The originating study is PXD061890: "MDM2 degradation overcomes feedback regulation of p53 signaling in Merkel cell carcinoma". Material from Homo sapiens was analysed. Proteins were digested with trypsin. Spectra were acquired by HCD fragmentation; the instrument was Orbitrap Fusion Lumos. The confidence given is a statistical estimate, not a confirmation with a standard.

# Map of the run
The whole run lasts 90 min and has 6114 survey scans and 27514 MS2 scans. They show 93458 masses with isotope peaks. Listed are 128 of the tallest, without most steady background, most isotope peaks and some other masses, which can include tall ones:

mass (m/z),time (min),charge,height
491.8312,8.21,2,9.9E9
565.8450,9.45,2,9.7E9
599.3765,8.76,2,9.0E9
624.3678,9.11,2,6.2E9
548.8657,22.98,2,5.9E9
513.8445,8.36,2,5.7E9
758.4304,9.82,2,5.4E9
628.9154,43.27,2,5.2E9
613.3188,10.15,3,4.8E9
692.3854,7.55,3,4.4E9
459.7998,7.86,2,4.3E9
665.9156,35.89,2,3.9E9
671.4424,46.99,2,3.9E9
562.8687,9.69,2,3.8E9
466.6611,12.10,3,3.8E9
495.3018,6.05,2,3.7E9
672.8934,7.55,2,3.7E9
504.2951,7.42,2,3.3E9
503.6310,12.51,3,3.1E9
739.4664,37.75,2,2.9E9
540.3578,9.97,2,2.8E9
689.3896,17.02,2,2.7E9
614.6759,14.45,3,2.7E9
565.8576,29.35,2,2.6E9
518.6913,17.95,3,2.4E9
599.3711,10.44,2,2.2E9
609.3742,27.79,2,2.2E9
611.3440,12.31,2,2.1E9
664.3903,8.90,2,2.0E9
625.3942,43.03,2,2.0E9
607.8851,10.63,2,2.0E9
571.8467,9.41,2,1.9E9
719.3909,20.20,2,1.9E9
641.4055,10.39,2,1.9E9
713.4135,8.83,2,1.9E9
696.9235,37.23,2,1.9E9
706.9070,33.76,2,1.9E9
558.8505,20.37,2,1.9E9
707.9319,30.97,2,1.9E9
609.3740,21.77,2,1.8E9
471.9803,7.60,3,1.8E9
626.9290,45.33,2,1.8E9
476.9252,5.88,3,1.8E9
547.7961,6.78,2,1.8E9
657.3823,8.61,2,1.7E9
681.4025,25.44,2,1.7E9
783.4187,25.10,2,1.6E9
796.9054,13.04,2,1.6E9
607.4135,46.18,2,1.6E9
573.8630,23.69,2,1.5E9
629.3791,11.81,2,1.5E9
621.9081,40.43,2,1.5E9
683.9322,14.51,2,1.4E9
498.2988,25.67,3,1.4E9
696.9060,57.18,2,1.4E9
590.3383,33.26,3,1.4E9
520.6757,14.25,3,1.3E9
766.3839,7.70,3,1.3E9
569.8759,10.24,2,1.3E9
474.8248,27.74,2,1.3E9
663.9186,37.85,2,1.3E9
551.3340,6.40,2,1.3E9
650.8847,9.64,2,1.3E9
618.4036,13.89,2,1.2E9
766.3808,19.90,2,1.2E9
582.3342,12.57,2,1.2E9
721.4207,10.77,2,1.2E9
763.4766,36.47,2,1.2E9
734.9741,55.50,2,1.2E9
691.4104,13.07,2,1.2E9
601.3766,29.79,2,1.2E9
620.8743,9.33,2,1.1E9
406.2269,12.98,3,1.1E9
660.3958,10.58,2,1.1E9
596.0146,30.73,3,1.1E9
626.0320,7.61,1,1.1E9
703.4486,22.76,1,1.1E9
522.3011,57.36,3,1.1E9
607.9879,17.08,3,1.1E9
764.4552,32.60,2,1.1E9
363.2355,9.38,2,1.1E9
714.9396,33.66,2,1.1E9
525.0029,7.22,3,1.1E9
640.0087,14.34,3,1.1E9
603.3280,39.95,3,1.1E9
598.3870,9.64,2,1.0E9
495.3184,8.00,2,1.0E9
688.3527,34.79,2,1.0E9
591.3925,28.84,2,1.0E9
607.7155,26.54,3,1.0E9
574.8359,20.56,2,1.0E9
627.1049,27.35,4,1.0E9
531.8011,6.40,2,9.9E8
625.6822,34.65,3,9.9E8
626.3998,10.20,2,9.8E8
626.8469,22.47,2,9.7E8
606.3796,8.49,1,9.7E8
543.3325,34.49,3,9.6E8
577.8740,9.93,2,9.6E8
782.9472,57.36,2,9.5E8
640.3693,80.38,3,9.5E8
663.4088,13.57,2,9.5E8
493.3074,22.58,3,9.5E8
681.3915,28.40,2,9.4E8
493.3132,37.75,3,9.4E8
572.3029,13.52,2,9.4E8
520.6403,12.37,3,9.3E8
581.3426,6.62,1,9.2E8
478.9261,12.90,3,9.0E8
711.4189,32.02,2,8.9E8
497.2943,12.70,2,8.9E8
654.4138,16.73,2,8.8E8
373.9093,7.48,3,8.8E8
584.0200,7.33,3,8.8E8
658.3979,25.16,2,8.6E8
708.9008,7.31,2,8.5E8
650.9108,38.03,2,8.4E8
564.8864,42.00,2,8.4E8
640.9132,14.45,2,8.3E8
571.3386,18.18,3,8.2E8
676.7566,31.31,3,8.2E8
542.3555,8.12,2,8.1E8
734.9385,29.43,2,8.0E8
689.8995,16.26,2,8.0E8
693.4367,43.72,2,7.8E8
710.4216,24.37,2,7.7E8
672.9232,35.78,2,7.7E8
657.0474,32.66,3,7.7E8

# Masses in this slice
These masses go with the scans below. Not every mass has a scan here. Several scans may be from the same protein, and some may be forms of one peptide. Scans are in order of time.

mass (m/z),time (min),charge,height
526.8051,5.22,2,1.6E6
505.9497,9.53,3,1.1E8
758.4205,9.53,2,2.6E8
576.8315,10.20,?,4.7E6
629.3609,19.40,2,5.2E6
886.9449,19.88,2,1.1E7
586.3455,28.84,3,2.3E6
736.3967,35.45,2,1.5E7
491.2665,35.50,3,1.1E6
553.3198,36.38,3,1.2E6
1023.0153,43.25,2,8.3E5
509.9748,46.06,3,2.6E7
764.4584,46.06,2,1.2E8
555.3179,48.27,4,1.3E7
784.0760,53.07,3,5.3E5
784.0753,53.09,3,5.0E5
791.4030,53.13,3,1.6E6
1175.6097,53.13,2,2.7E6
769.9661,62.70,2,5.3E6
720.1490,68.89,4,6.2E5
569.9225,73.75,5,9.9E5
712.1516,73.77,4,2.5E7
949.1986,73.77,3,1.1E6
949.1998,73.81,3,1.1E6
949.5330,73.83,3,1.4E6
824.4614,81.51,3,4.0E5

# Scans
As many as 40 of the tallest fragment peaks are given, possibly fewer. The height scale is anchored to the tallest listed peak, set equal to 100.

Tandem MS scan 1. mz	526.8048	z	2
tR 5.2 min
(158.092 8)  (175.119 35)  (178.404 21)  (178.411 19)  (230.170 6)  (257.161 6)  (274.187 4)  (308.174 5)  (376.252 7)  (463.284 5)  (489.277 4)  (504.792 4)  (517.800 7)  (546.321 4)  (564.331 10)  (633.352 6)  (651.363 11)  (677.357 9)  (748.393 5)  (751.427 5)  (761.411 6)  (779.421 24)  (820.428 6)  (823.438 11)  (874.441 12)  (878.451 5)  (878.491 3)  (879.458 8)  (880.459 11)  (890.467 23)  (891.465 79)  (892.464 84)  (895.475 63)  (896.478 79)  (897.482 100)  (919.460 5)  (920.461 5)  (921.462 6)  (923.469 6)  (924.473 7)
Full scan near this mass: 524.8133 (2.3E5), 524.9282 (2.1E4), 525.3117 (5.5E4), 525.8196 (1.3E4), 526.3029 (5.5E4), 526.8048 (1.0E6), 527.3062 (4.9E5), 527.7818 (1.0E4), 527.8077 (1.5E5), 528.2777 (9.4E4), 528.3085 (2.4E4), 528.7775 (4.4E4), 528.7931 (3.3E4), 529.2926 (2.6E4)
Candidate peptides:
#1 [TMTpro]-ASGSGLTR [less likely, 30%]
Protein: Zinc finger protein 296 (ZNF296, Q8WUU4), if the peptide is right
Fragment ions: 158.092 = y1-NH3, 175.119 = y1, 376.252 = b1, 463.284 = b2, 517.800 = p-H2O²⁺, 677.357 = y7, 878.491 = b7

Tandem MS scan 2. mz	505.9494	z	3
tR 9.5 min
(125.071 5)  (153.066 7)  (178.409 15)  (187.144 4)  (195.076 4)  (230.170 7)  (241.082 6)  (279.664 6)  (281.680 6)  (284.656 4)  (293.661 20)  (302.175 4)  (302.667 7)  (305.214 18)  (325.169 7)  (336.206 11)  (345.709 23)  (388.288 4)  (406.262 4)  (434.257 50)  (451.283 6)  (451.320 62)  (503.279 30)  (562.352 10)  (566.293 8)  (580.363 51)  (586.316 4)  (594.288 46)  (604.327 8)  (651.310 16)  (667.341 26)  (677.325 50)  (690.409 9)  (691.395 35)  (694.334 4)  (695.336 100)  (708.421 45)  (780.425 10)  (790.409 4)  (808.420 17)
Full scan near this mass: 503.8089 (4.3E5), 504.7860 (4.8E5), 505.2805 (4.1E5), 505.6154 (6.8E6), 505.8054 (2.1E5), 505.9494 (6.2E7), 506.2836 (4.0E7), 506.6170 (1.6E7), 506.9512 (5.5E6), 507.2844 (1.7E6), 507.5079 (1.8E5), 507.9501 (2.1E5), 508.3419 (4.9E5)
Candidate peptides:
#1 [TMTpro]-EC[Carbamidomethyl]TIQEK[TMTpro] [almost certain, 99%]
Protein: PHD finger-like domain-containing protein 5A (PHF5A, Q7RTV0)
Fragment ions: 281.680 = y2-H2O²⁺, 305.214 = cleaved tag, 345.709 = y3-H2O²⁺, 406.262 = a1, 434.257 = b1, 451.320 = y1, 562.352 = y2-H2O, 566.293 = a2, 580.363 = y2, 594.288 = b2, 667.341 = a3, 677.325 = b3-H2O, 690.409 = y3-H2O, 691.395 = y3-NH3, 695.336 = b3, 708.421 = y3, 780.425 = a4, 790.409 = b4-H2O, 808.420 = b4

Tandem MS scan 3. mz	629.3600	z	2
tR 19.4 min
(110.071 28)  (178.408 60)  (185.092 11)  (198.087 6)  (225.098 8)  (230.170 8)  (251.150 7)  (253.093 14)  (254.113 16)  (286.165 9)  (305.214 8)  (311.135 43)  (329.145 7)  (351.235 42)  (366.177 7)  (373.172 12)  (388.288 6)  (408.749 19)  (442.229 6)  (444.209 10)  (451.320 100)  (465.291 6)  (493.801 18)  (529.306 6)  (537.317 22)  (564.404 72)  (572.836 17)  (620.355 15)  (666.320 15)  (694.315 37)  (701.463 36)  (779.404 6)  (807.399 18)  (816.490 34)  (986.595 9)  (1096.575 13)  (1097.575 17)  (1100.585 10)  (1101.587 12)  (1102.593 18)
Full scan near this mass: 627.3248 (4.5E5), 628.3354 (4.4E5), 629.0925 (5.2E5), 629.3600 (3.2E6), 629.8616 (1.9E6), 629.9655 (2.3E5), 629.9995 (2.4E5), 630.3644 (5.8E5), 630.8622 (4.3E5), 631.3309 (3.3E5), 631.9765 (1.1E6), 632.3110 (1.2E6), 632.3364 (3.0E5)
Candidate peptides:
#1 [Acetyl]-AASGLDHLK[TMTpro] [almost certain, 99%]
Protein: Centromere protein C (CENPC, Q03188)
Fragment ions: 110.071 = immonium H, 185.092 = b2, 225.098 = int. DH-CO, 251.150 = int. HL, 253.093 = int. DH, 254.113 = b3-H2O, 305.214 = cleaved tag, 311.135 = b4-H2O, 329.145 = b4, 366.177 = int. LDH, 373.172 = int. SGLD, 408.749 = y4²⁺, 442.229 = b5, 451.320 = y1, 465.291 = y5²⁺, 493.801 = y6²⁺, 537.317 = y7²⁺, 564.404 = y2, 572.836 = y8²⁺, 620.355 = p-H2O²⁺, 666.320 = a7, 694.315 = b7, 701.463 = y3, 779.404 = a8, 807.399 = b8, 816.490 = y4, 986.595 = y6

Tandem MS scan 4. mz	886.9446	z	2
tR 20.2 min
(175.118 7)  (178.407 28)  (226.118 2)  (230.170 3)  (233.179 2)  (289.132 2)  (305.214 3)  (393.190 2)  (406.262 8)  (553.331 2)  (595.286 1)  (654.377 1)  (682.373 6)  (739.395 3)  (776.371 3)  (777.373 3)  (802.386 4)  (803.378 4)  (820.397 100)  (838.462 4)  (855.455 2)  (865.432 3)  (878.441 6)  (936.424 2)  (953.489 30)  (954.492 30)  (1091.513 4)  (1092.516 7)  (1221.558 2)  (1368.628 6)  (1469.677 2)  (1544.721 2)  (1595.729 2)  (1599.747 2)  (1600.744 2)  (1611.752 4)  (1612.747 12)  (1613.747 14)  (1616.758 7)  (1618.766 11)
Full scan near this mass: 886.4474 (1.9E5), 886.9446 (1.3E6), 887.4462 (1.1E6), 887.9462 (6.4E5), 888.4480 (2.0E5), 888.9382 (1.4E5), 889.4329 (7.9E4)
Candidate peptides:
#1 [TMTpro]-TFEGVDPQTTSMR [almost certain, 99%]
Protein: Rab GDP dissociation inhibitor alpha (GDI1, P31150)
Fragment ions: 175.118 = y1, 226.118 = int. PQ, 289.132 = y2-NH3, 305.214 = cleaved tag, 393.190 = y3, 406.262 = b1, 553.331 = b2, 595.286 = y5, 654.377 = a3, 682.373 = b3, 739.395 = b4, 802.386 = y7-H2O, 803.378 = y7-NH3, 820.397 = y7, 838.462 = b5, 953.489 = b6, 954.492 = b6+i, 1091.513 = y10

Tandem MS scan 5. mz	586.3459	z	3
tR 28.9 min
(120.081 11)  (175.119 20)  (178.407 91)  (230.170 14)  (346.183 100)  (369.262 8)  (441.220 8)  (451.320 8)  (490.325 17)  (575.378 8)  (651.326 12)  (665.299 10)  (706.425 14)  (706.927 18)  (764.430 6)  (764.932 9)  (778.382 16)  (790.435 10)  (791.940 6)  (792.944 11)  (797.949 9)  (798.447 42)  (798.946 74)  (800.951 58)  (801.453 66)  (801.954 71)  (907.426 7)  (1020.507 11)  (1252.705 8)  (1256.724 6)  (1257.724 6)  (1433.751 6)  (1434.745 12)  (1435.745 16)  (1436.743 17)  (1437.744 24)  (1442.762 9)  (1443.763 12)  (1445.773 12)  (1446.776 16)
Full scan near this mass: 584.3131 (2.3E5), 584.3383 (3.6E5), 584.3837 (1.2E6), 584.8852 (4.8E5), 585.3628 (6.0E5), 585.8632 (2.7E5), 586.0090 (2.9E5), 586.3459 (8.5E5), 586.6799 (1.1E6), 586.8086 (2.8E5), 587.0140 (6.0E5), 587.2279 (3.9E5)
Candidate peptides:
#1 [TMTpro]-K[TMTpro]LEIGFN[Deamidated]GNR [almost certain, 99%]
Protein: Transmembrane 9 superfamily member 3 (TM9SF3, Q9HD45)
Fragment ions: 120.081 = immonium F, 175.119 = y1, 346.183 = y3, 369.262 = b1²⁺, 490.325 = b3²⁺, 575.378 = b5²⁺, 665.299 = y6, 706.425 = b7²⁺, 706.927 = b7²⁺+i, 778.382 = y7, 907.426 = y8, 1020.507 = y9

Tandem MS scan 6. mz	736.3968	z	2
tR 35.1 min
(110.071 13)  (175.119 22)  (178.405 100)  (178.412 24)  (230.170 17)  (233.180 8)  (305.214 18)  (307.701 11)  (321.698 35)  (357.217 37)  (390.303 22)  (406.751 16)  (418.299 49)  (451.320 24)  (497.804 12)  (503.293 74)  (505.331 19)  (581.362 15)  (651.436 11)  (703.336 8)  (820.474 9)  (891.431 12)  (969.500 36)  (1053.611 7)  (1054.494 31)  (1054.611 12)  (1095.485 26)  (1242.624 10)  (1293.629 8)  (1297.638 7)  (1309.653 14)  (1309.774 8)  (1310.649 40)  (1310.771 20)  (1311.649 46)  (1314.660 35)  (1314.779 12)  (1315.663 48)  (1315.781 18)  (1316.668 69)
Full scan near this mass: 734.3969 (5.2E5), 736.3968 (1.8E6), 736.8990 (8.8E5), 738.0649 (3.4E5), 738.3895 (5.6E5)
Candidate peptides:
#1 [TMTpro]-IYWSDLSQR [almost certain, 99%]
Protein: Low-density lipoprotein receptor (LDLR, P01130)
Fragment ions: 175.119 = y1, 305.214 = cleaved tag, 390.303 = a1, 418.299 = b1, 503.293 = y4, 581.362 = b2, 891.431 = y7, 969.500 = b5, 1054.494 = y8

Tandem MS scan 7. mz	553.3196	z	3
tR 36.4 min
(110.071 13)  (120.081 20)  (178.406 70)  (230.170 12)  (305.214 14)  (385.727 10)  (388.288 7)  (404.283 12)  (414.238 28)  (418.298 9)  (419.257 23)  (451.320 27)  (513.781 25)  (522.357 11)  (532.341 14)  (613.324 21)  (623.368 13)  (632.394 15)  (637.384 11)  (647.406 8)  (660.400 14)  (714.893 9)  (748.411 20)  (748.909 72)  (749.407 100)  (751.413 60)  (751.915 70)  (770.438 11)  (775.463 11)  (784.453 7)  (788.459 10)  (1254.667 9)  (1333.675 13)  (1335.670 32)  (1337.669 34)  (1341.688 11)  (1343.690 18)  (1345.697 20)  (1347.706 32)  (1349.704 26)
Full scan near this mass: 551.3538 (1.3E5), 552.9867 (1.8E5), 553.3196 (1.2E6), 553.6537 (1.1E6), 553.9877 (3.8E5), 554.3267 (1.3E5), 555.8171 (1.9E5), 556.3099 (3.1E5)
Candidate peptides: none found

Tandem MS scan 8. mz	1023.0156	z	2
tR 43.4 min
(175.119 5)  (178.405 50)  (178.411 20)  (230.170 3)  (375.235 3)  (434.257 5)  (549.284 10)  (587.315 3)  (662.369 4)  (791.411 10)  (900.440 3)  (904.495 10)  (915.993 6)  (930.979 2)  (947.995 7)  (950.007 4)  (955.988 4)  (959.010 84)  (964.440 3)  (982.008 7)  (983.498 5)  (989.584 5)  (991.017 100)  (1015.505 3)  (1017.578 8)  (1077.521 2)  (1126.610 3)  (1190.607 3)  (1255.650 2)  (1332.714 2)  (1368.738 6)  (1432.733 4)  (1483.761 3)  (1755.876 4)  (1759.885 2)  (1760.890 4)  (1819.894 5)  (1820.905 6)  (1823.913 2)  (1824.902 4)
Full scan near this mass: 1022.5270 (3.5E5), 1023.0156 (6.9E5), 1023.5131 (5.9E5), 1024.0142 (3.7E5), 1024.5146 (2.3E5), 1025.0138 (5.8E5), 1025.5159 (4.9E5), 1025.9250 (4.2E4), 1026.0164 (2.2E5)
Candidate peptides:
#1 [TMTpro]-EDLELIM[Oxidation]TEM[Oxidation]EISR [highly likely, 90%]
Protein: Huntingtin-interacting protein K (HYPK, Q9NX55)
Fragment ions: 175.119 = y1, 375.235 = y3, 434.257 = b1, 549.284 = b2, 587.315 = y5-CH4SO, 662.369 = b3, 791.411 = b4, 904.495 = b5, 964.440 = y8-CH4SO, 989.584 = a6, 1017.578 = b6, 1077.521 = y9-CH4SO, 1190.607 = y10-CH4SO, 1432.733 = y12-CH4SO

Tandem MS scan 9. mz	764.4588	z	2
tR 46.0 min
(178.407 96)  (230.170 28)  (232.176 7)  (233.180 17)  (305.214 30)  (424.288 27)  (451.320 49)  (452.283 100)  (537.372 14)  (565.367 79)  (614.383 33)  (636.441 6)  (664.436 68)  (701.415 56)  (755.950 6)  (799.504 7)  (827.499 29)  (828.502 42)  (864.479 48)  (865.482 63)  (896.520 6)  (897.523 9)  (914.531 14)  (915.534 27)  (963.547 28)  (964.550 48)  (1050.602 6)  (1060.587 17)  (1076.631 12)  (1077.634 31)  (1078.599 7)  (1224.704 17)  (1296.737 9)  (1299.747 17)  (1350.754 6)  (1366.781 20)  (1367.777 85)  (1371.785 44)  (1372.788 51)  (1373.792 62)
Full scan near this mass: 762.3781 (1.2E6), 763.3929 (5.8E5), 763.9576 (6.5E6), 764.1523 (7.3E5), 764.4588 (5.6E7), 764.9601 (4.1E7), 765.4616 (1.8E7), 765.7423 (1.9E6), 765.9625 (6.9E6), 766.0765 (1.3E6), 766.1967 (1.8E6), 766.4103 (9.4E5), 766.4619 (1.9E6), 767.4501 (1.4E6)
Candidate peptides:
#1 [TMTpro]-FIVYSYK[TMTpro] [almost certain, 99%]
Protein: Glia maturation factor beta (GMFB, P60983)
Fragment ions: 305.214 = cleaved tag, 424.288 = a1, 451.320 = y1, 452.283 = b1, 537.372 = a2, 565.367 = b2, 614.383 = y2, 636.441 = a3, 664.436 = b3, 701.415 = y3, 755.950 = p-NH3²⁺, 799.504 = a4, 827.499 = b4, 864.479 = y4, 896.520 = b5-H2O, 914.531 = b5, 963.547 = y5, 1076.631 = y6

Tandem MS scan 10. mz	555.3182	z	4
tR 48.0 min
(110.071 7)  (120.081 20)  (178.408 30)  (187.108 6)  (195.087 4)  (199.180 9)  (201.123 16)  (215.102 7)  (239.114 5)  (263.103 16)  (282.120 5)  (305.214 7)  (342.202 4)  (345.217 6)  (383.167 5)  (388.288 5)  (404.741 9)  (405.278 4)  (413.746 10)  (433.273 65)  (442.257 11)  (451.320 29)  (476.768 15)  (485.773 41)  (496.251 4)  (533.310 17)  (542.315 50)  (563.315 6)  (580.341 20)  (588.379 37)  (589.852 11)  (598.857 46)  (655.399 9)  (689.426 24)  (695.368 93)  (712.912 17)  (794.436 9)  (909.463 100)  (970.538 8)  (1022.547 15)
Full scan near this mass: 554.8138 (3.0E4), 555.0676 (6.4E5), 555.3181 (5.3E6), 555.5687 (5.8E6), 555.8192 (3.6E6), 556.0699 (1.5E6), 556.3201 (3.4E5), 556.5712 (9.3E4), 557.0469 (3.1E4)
Candidate peptides:
#1 [TMTpro]-QFDVDILISGHTHK[TMTpro] [almost certain, 99%]
Protein: Vacuolar protein sorting-associated protein 29 (VPS29, Q9UBQ0)
Fragment ions: 110.071 = immonium H, 120.081 = immonium F, 187.108 = int. DV-CO, 195.087 = int. GH, 201.123 = int. IS, 215.102 = int. DV, 239.114 = int. HT, 263.103 = int. FD, 282.120 = int. SGH, 305.214 = cleaved tag, 342.202 = int. DIL, 345.217 = y3²⁺, 383.167 = int. SGHT, 404.741 = y4-H2O²⁺, 405.278 = a1, 413.746 = y4²⁺, 433.273 = b1, 442.257 = y5²⁺, 451.320 = y1, 476.768 = y6-H2O²⁺, 485.773 = y6²⁺, 533.310 = y7-H2O²⁺, 542.315 = y7²⁺, 563.315 = b2-NH3, 580.341 = b2, 588.379 = y2, 589.852 = y8-H2O²⁺, 598.857 = y8²⁺, 655.399 = y9²⁺, 689.426 = y3, 695.368 = b3, 712.912 = y10²⁺, 794.436 = b4, 909.463 = b5, 970.538 = y6, 1022.547 = b6

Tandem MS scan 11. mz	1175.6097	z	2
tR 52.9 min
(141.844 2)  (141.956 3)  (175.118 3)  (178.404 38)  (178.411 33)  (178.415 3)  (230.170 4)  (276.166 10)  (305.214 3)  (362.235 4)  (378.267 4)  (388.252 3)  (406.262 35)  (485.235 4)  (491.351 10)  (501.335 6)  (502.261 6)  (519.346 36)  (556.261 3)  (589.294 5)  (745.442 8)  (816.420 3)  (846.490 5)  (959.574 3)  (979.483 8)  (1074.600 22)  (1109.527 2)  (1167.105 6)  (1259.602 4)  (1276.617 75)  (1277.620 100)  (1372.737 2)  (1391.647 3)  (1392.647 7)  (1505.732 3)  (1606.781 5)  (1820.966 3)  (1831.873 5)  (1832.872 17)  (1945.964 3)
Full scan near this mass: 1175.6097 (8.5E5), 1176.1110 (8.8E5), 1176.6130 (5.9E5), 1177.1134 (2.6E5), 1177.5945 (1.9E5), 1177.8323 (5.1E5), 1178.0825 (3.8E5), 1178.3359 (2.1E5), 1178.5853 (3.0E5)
Candidate peptides:
#1 [TMTpro]-TLPETLDPAEYNISPETR [almost certain, 99%]
Protein: NADH dehydrogenase [ubiquinone] 1 beta subcomplex subunit 4 (NDUFB4, O95168)
Fragment ions: 175.118 = y1, 276.166 = y2, 305.214 = cleaved tag, 378.267 = a1, 406.262 = b1, 485.235 = y4-NH3, 491.351 = a2, 501.335 = b2-H2O, 502.261 = y4, 519.346 = b2, 556.261 = int. PETLD, 589.294 = y5, 745.442 = b4, 816.420 = y7, 846.490 = b5, 959.574 = b6, 979.483 = y8, 1074.600 = b7, 1167.105 = p-NH3²⁺, 1276.617 = y11, 1277.620 = y11+i, 1391.647 = y12, 1831.873 = y16

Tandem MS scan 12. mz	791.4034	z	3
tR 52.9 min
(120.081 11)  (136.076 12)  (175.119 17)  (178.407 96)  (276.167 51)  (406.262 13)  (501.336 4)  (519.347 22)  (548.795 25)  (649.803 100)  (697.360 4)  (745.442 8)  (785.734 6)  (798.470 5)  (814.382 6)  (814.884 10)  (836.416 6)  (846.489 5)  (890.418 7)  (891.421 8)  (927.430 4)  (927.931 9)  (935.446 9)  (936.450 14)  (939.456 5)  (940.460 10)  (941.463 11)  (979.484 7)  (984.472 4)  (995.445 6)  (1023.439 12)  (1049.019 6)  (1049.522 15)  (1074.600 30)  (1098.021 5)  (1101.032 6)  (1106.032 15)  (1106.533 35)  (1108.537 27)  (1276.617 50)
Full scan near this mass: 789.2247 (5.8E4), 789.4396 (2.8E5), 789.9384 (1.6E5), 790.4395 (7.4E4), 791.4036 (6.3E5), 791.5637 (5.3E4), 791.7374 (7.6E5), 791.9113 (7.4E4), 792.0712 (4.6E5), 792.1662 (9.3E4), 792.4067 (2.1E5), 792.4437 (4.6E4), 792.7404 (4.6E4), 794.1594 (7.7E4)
Against scan 11, this peptide measures about 21.98 Da heavier. Shared peaks include scan 11's b1, b2, b4, b5, y1, y2, y8 and y11.
Candidate peptides:
#1 [TMTpro]-TLPETLDPAEYNISPETR and a sodium ion in place of a proton (+21.982 Da), position not fixed by the fragments [highly likely, 90%]
Protein: NADH dehydrogenase [ubiquinone] 1 beta subcomplex subunit 4 (NDUFB4, O95168)
Fragment ions: 136.076 = immonium Y, 175.119 = y1, 276.167 = y2, 406.262 = b1, 501.336 = b2-H2O, 519.347 = b2, 745.442 = b4, 785.734 = p-NH3³⁺, 814.382 = y14²⁺, 814.884 = y14²⁺+i, 846.489 = b5, 927.430 = y16²⁺, 927.931 = y16²⁺+i, 979.484 = y8, 1276.617 = y11

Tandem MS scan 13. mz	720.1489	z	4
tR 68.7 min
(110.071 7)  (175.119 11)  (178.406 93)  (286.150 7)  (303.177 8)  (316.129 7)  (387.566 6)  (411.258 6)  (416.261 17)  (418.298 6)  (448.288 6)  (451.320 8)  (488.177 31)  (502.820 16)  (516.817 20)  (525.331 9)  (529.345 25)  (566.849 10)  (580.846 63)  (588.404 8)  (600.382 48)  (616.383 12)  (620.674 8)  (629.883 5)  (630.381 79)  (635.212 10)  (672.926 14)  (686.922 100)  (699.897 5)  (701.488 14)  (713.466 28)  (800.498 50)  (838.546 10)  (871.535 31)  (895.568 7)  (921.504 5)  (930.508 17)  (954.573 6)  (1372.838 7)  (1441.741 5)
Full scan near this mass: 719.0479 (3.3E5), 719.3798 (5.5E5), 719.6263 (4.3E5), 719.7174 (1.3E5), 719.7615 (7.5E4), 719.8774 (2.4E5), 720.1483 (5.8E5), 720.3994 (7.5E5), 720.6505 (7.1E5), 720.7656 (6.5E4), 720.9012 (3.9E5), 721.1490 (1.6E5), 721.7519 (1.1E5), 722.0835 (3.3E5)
Candidate peptides:
#1 [TMTpro]-IGLIHGHQVIPW[Dioxidation]GDM[Oxidation]ASLALLQR [highly likely, 85%]
Protein: Vacuolar protein sorting-associated protein 29 (VPS29, Q9UBQ0)
Fragment ions: 110.071 = immonium H, 175.119 = y1, 286.150 = y2-NH3, 303.177 = y2, 316.129 = int. PW[Dioxidation], 387.566 = b8³⁺, 416.261 = y3, 418.298 = b1, 448.288 = b6²⁺, 488.177 = int. PW[Dioxidation]GD, 516.817 = b7²⁺, 529.345 = y4, 580.846 = b8²⁺, 588.404 = b3, 600.382 = y5, 620.674 = b14³⁺, 630.381 = b9²⁺, 635.212 = int. PW[Dioxidation]GDM[Oxidation], 686.922 = b10²⁺, 701.488 = b4, 713.466 = y6, 800.498 = y7, 838.546 = b5, 871.535 = y8, 895.568 = b6, 921.504 = b14-H2O²⁺, 930.508 = b14²⁺, 954.573 = y9-CH4SO, 1372.838 = b10, 1441.741 = y13-CH4SO

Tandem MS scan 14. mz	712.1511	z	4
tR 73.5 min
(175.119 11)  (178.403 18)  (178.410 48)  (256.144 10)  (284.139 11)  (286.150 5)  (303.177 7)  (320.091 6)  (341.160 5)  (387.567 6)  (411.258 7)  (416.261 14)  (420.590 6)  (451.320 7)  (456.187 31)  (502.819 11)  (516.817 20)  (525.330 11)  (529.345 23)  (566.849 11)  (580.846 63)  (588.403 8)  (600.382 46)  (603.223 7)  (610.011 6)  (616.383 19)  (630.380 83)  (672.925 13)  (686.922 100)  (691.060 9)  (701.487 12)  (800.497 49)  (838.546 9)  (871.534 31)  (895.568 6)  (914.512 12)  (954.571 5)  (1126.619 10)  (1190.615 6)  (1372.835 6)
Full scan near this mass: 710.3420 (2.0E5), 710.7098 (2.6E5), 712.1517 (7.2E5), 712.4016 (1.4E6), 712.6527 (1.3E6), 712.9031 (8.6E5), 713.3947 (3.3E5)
Relative to scan 13, this peptide measures about 31.99 Da lighter. The peaks in common include that scan's b10²⁺, y1, y2, y3, y4, y5, y7 and y8. Shifted by that mass, divided by the ion's charge: that scan's b14²⁺ to 914.512, b14³⁺ to 610.011.
Candidate peptides:
#1 [TMTpro]-IGLIHGHQVIPWGDM[Oxidation]ASLALLQR [almost certain, 99%]
Protein: Vacuolar protein sorting-associated protein 29 (VPS29, Q9UBQ0)
Fragment ions: 175.119 = y1, 256.144 = int. PW-CO, 284.139 = int. PW, 286.150 = y2-NH3, 303.177 = y2, 320.091 = int. GDM[Oxidation], 341.160 = int. PWG, 387.567 = b8³⁺, 416.261 = y3, 420.590 = b9³⁺, 456.187 = int. PWGD, 516.817 = b7²⁺, 529.345 = y4, 580.846 = b8²⁺, 588.403 = b3, 600.382 = y5, 603.223 = int. PWGDM[Oxidation], 610.011 = b14³⁺, 630.380 = b9²⁺, 686.922 = b10²⁺, 701.487 = b4, 800.497 = y7, 838.546 = b5, 871.534 = y8, 895.568 = b6, 914.512 = b14²⁺, 954.571 = y9-CH4SO, 1126.619 = y11-CH4SO, 1190.615 = y11, 1372.835 = b10

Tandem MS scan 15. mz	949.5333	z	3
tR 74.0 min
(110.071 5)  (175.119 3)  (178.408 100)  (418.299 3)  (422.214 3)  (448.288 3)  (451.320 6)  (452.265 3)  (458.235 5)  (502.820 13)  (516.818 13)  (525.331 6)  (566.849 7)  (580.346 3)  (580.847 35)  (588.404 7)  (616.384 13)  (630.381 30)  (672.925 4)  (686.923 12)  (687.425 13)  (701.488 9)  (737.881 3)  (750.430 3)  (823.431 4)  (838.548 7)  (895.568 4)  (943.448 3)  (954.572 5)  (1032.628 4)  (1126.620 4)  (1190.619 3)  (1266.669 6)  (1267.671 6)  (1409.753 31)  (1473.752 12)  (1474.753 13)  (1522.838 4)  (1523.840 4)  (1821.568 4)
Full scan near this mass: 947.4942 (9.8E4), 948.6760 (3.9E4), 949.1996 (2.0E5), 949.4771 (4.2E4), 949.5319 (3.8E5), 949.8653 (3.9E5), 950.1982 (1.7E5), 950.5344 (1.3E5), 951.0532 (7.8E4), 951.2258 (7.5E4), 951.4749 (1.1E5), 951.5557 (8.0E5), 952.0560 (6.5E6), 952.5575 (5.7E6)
Candidate peptides:
#1 [TMTpro]-IGLIHGHQVIPWGDM[Oxidation]ASLALLQR selected as M+1 [almost certain, 98%]
Protein: Vacuolar protein sorting-associated protein 29 (VPS29, Q9UBQ0)
Fragment ions: 110.071 = immonium H, 175.119 = y1, 418.299 = b1, 422.214 = int. GHQV, 448.288 = b6²⁺, 516.818 = b7²⁺, 580.847 = b8²⁺, 588.404 = b3, 630.381 = b9²⁺, 686.923 = b10²⁺, 687.425 = b10²⁺+i, 701.488 = b4, 838.548 = b5, 895.568 = b6, 954.572 = y9-CH4SO, 1032.628 = b7, 1126.620 = y11-CH4SO, 1190.619 = y11, 1409.753 = y13-CH4SO, 1473.752 = y13, 1474.753 = y13+i, 1522.838 = y14-CH4SO, 1523.840 = y14-CH4SO+i

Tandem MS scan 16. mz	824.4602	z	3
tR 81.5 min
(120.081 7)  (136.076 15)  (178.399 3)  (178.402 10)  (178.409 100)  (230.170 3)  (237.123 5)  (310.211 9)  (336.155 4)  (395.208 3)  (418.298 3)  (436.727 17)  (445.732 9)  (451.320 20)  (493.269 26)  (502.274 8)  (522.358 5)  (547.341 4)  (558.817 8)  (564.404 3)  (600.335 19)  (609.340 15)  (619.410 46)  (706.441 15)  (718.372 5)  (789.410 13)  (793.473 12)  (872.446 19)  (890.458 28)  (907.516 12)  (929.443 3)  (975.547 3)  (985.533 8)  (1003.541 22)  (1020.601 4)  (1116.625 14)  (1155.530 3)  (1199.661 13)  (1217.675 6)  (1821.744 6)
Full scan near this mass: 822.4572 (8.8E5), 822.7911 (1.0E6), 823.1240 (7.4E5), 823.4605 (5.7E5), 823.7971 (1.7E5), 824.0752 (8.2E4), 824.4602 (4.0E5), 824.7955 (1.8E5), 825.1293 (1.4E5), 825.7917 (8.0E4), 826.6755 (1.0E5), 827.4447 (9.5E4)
Candidate peptides:
#1 [TMTpro]-YSYATLITYAINSSPAK[TMTpro] [almost certain, 99%]
Protein: Forkhead box protein J2 (FOXJ2, Q9P0K8)
Fragment ions: 136.076 = immonium Y, 310.211 = y3²⁺, 336.155 = int. YAT, 451.320 = y1, 522.358 = y2, 619.410 = y3, 706.441 = y4, 718.372 = b3, 789.410 = b4, 793.473 = y5, 872.446 = b5-H2O, 890.458 = b5, 907.516 = y6, 975.547 = a6, 985.533 = b6-H2O, 1003.541 = b6, 1020.601 = y7, 1116.625 = b7, 1199.661 = b8-H2O, 1217.675 = b8

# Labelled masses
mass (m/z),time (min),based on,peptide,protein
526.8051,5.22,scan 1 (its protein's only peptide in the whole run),[TMTpro]-ASGSGLTR (only a guess),"ZNF296, if the peptide is right (rests on one peptide)"
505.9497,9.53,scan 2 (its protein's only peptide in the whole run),[TMTpro]-EC[Carbamidomethyl]TIQEK[TMTpro],PHF5A (rests on one peptide)
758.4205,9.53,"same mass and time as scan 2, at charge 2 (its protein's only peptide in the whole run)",[TMTpro]-EC[Carbamidomethyl]TIQEK[TMTpro],PHF5A (rests on one peptide)
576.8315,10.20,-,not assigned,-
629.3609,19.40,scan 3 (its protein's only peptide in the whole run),[Acetyl]-AASGLDHLK[TMTpro],CENPC (rests on one peptide)
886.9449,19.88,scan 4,[TMTpro]-TFEGVDPQTTSMR,GDI1
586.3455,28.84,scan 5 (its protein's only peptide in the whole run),[TMTpro]-K[TMTpro]LEIGFN[Deamidated]GNR,TM9SF3 (rests on one peptide)
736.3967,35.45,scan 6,[TMTpro]-IYWSDLSQR,LDLR
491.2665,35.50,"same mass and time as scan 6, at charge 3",[TMTpro]-IYWSDLSQR,LDLR
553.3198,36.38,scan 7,not assigned,-
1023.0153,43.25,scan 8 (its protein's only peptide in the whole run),[TMTpro]-EDLELIM[Oxidation]TEM[Oxidation]EISR,HYPK (rests on one peptide)
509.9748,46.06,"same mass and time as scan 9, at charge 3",[TMTpro]-FIVYSYK[TMTpro],GMFB
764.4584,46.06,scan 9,[TMTpro]-FIVYSYK[TMTpro],GMFB
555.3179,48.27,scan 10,[TMTpro]-QFDVDILISGHTHK[TMTpro],VPS29
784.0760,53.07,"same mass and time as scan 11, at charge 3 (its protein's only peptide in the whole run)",[TMTpro]-TLPETLDPAEYNISPETR,NDUFB4 (rests on one peptide)
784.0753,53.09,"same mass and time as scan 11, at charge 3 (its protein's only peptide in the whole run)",[TMTpro]-TLPETLDPAEYNISPETR,NDUFB4 (rests on one peptide)
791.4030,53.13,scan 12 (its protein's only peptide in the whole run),[TMTpro]-TLPETLDPAEYNISPETR with a sodium ion in place of a proton (+21.982 Da); the site is not settled,NDUFB4 (rests on one peptide)
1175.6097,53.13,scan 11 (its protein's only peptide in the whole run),[TMTpro]-TLPETLDPAEYNISPETR,NDUFB4 (rests on one peptide)
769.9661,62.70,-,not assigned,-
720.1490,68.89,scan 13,[TMTpro]-IGLIHGHQVIPW[Dioxidation]GDM[Oxidation]ASLALLQR,VPS29
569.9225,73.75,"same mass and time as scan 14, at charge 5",[TMTpro]-IGLIHGHQVIPWGDM[Oxidation]ASLALLQR,VPS29
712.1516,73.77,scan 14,[TMTpro]-IGLIHGHQVIPWGDM[Oxidation]ASLALLQR,VPS29
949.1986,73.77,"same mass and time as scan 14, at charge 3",[TMTpro]-IGLIHGHQVIPWGDM[Oxidation]ASLALLQR,VPS29
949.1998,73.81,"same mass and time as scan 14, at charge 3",[TMTpro]-IGLIHGHQVIPWGDM[Oxidation]ASLALLQR,VPS29
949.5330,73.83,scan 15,[TMTpro]-IGLIHGHQVIPWGDM[Oxidation]ASLALLQR selected as M+1,VPS29
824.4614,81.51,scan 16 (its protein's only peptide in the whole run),[TMTpro]-YSYATLITYAINSSPAK[TMTpro],FOXJ2 (rests on one peptide)

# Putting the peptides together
- Scans 10, 13, 14 and 15: 2 peptides of Vacuolar protein sorting-associated protein 29 (VPS29, Q9UBQ0). These scans cover residues 82-118 of its 182 residues.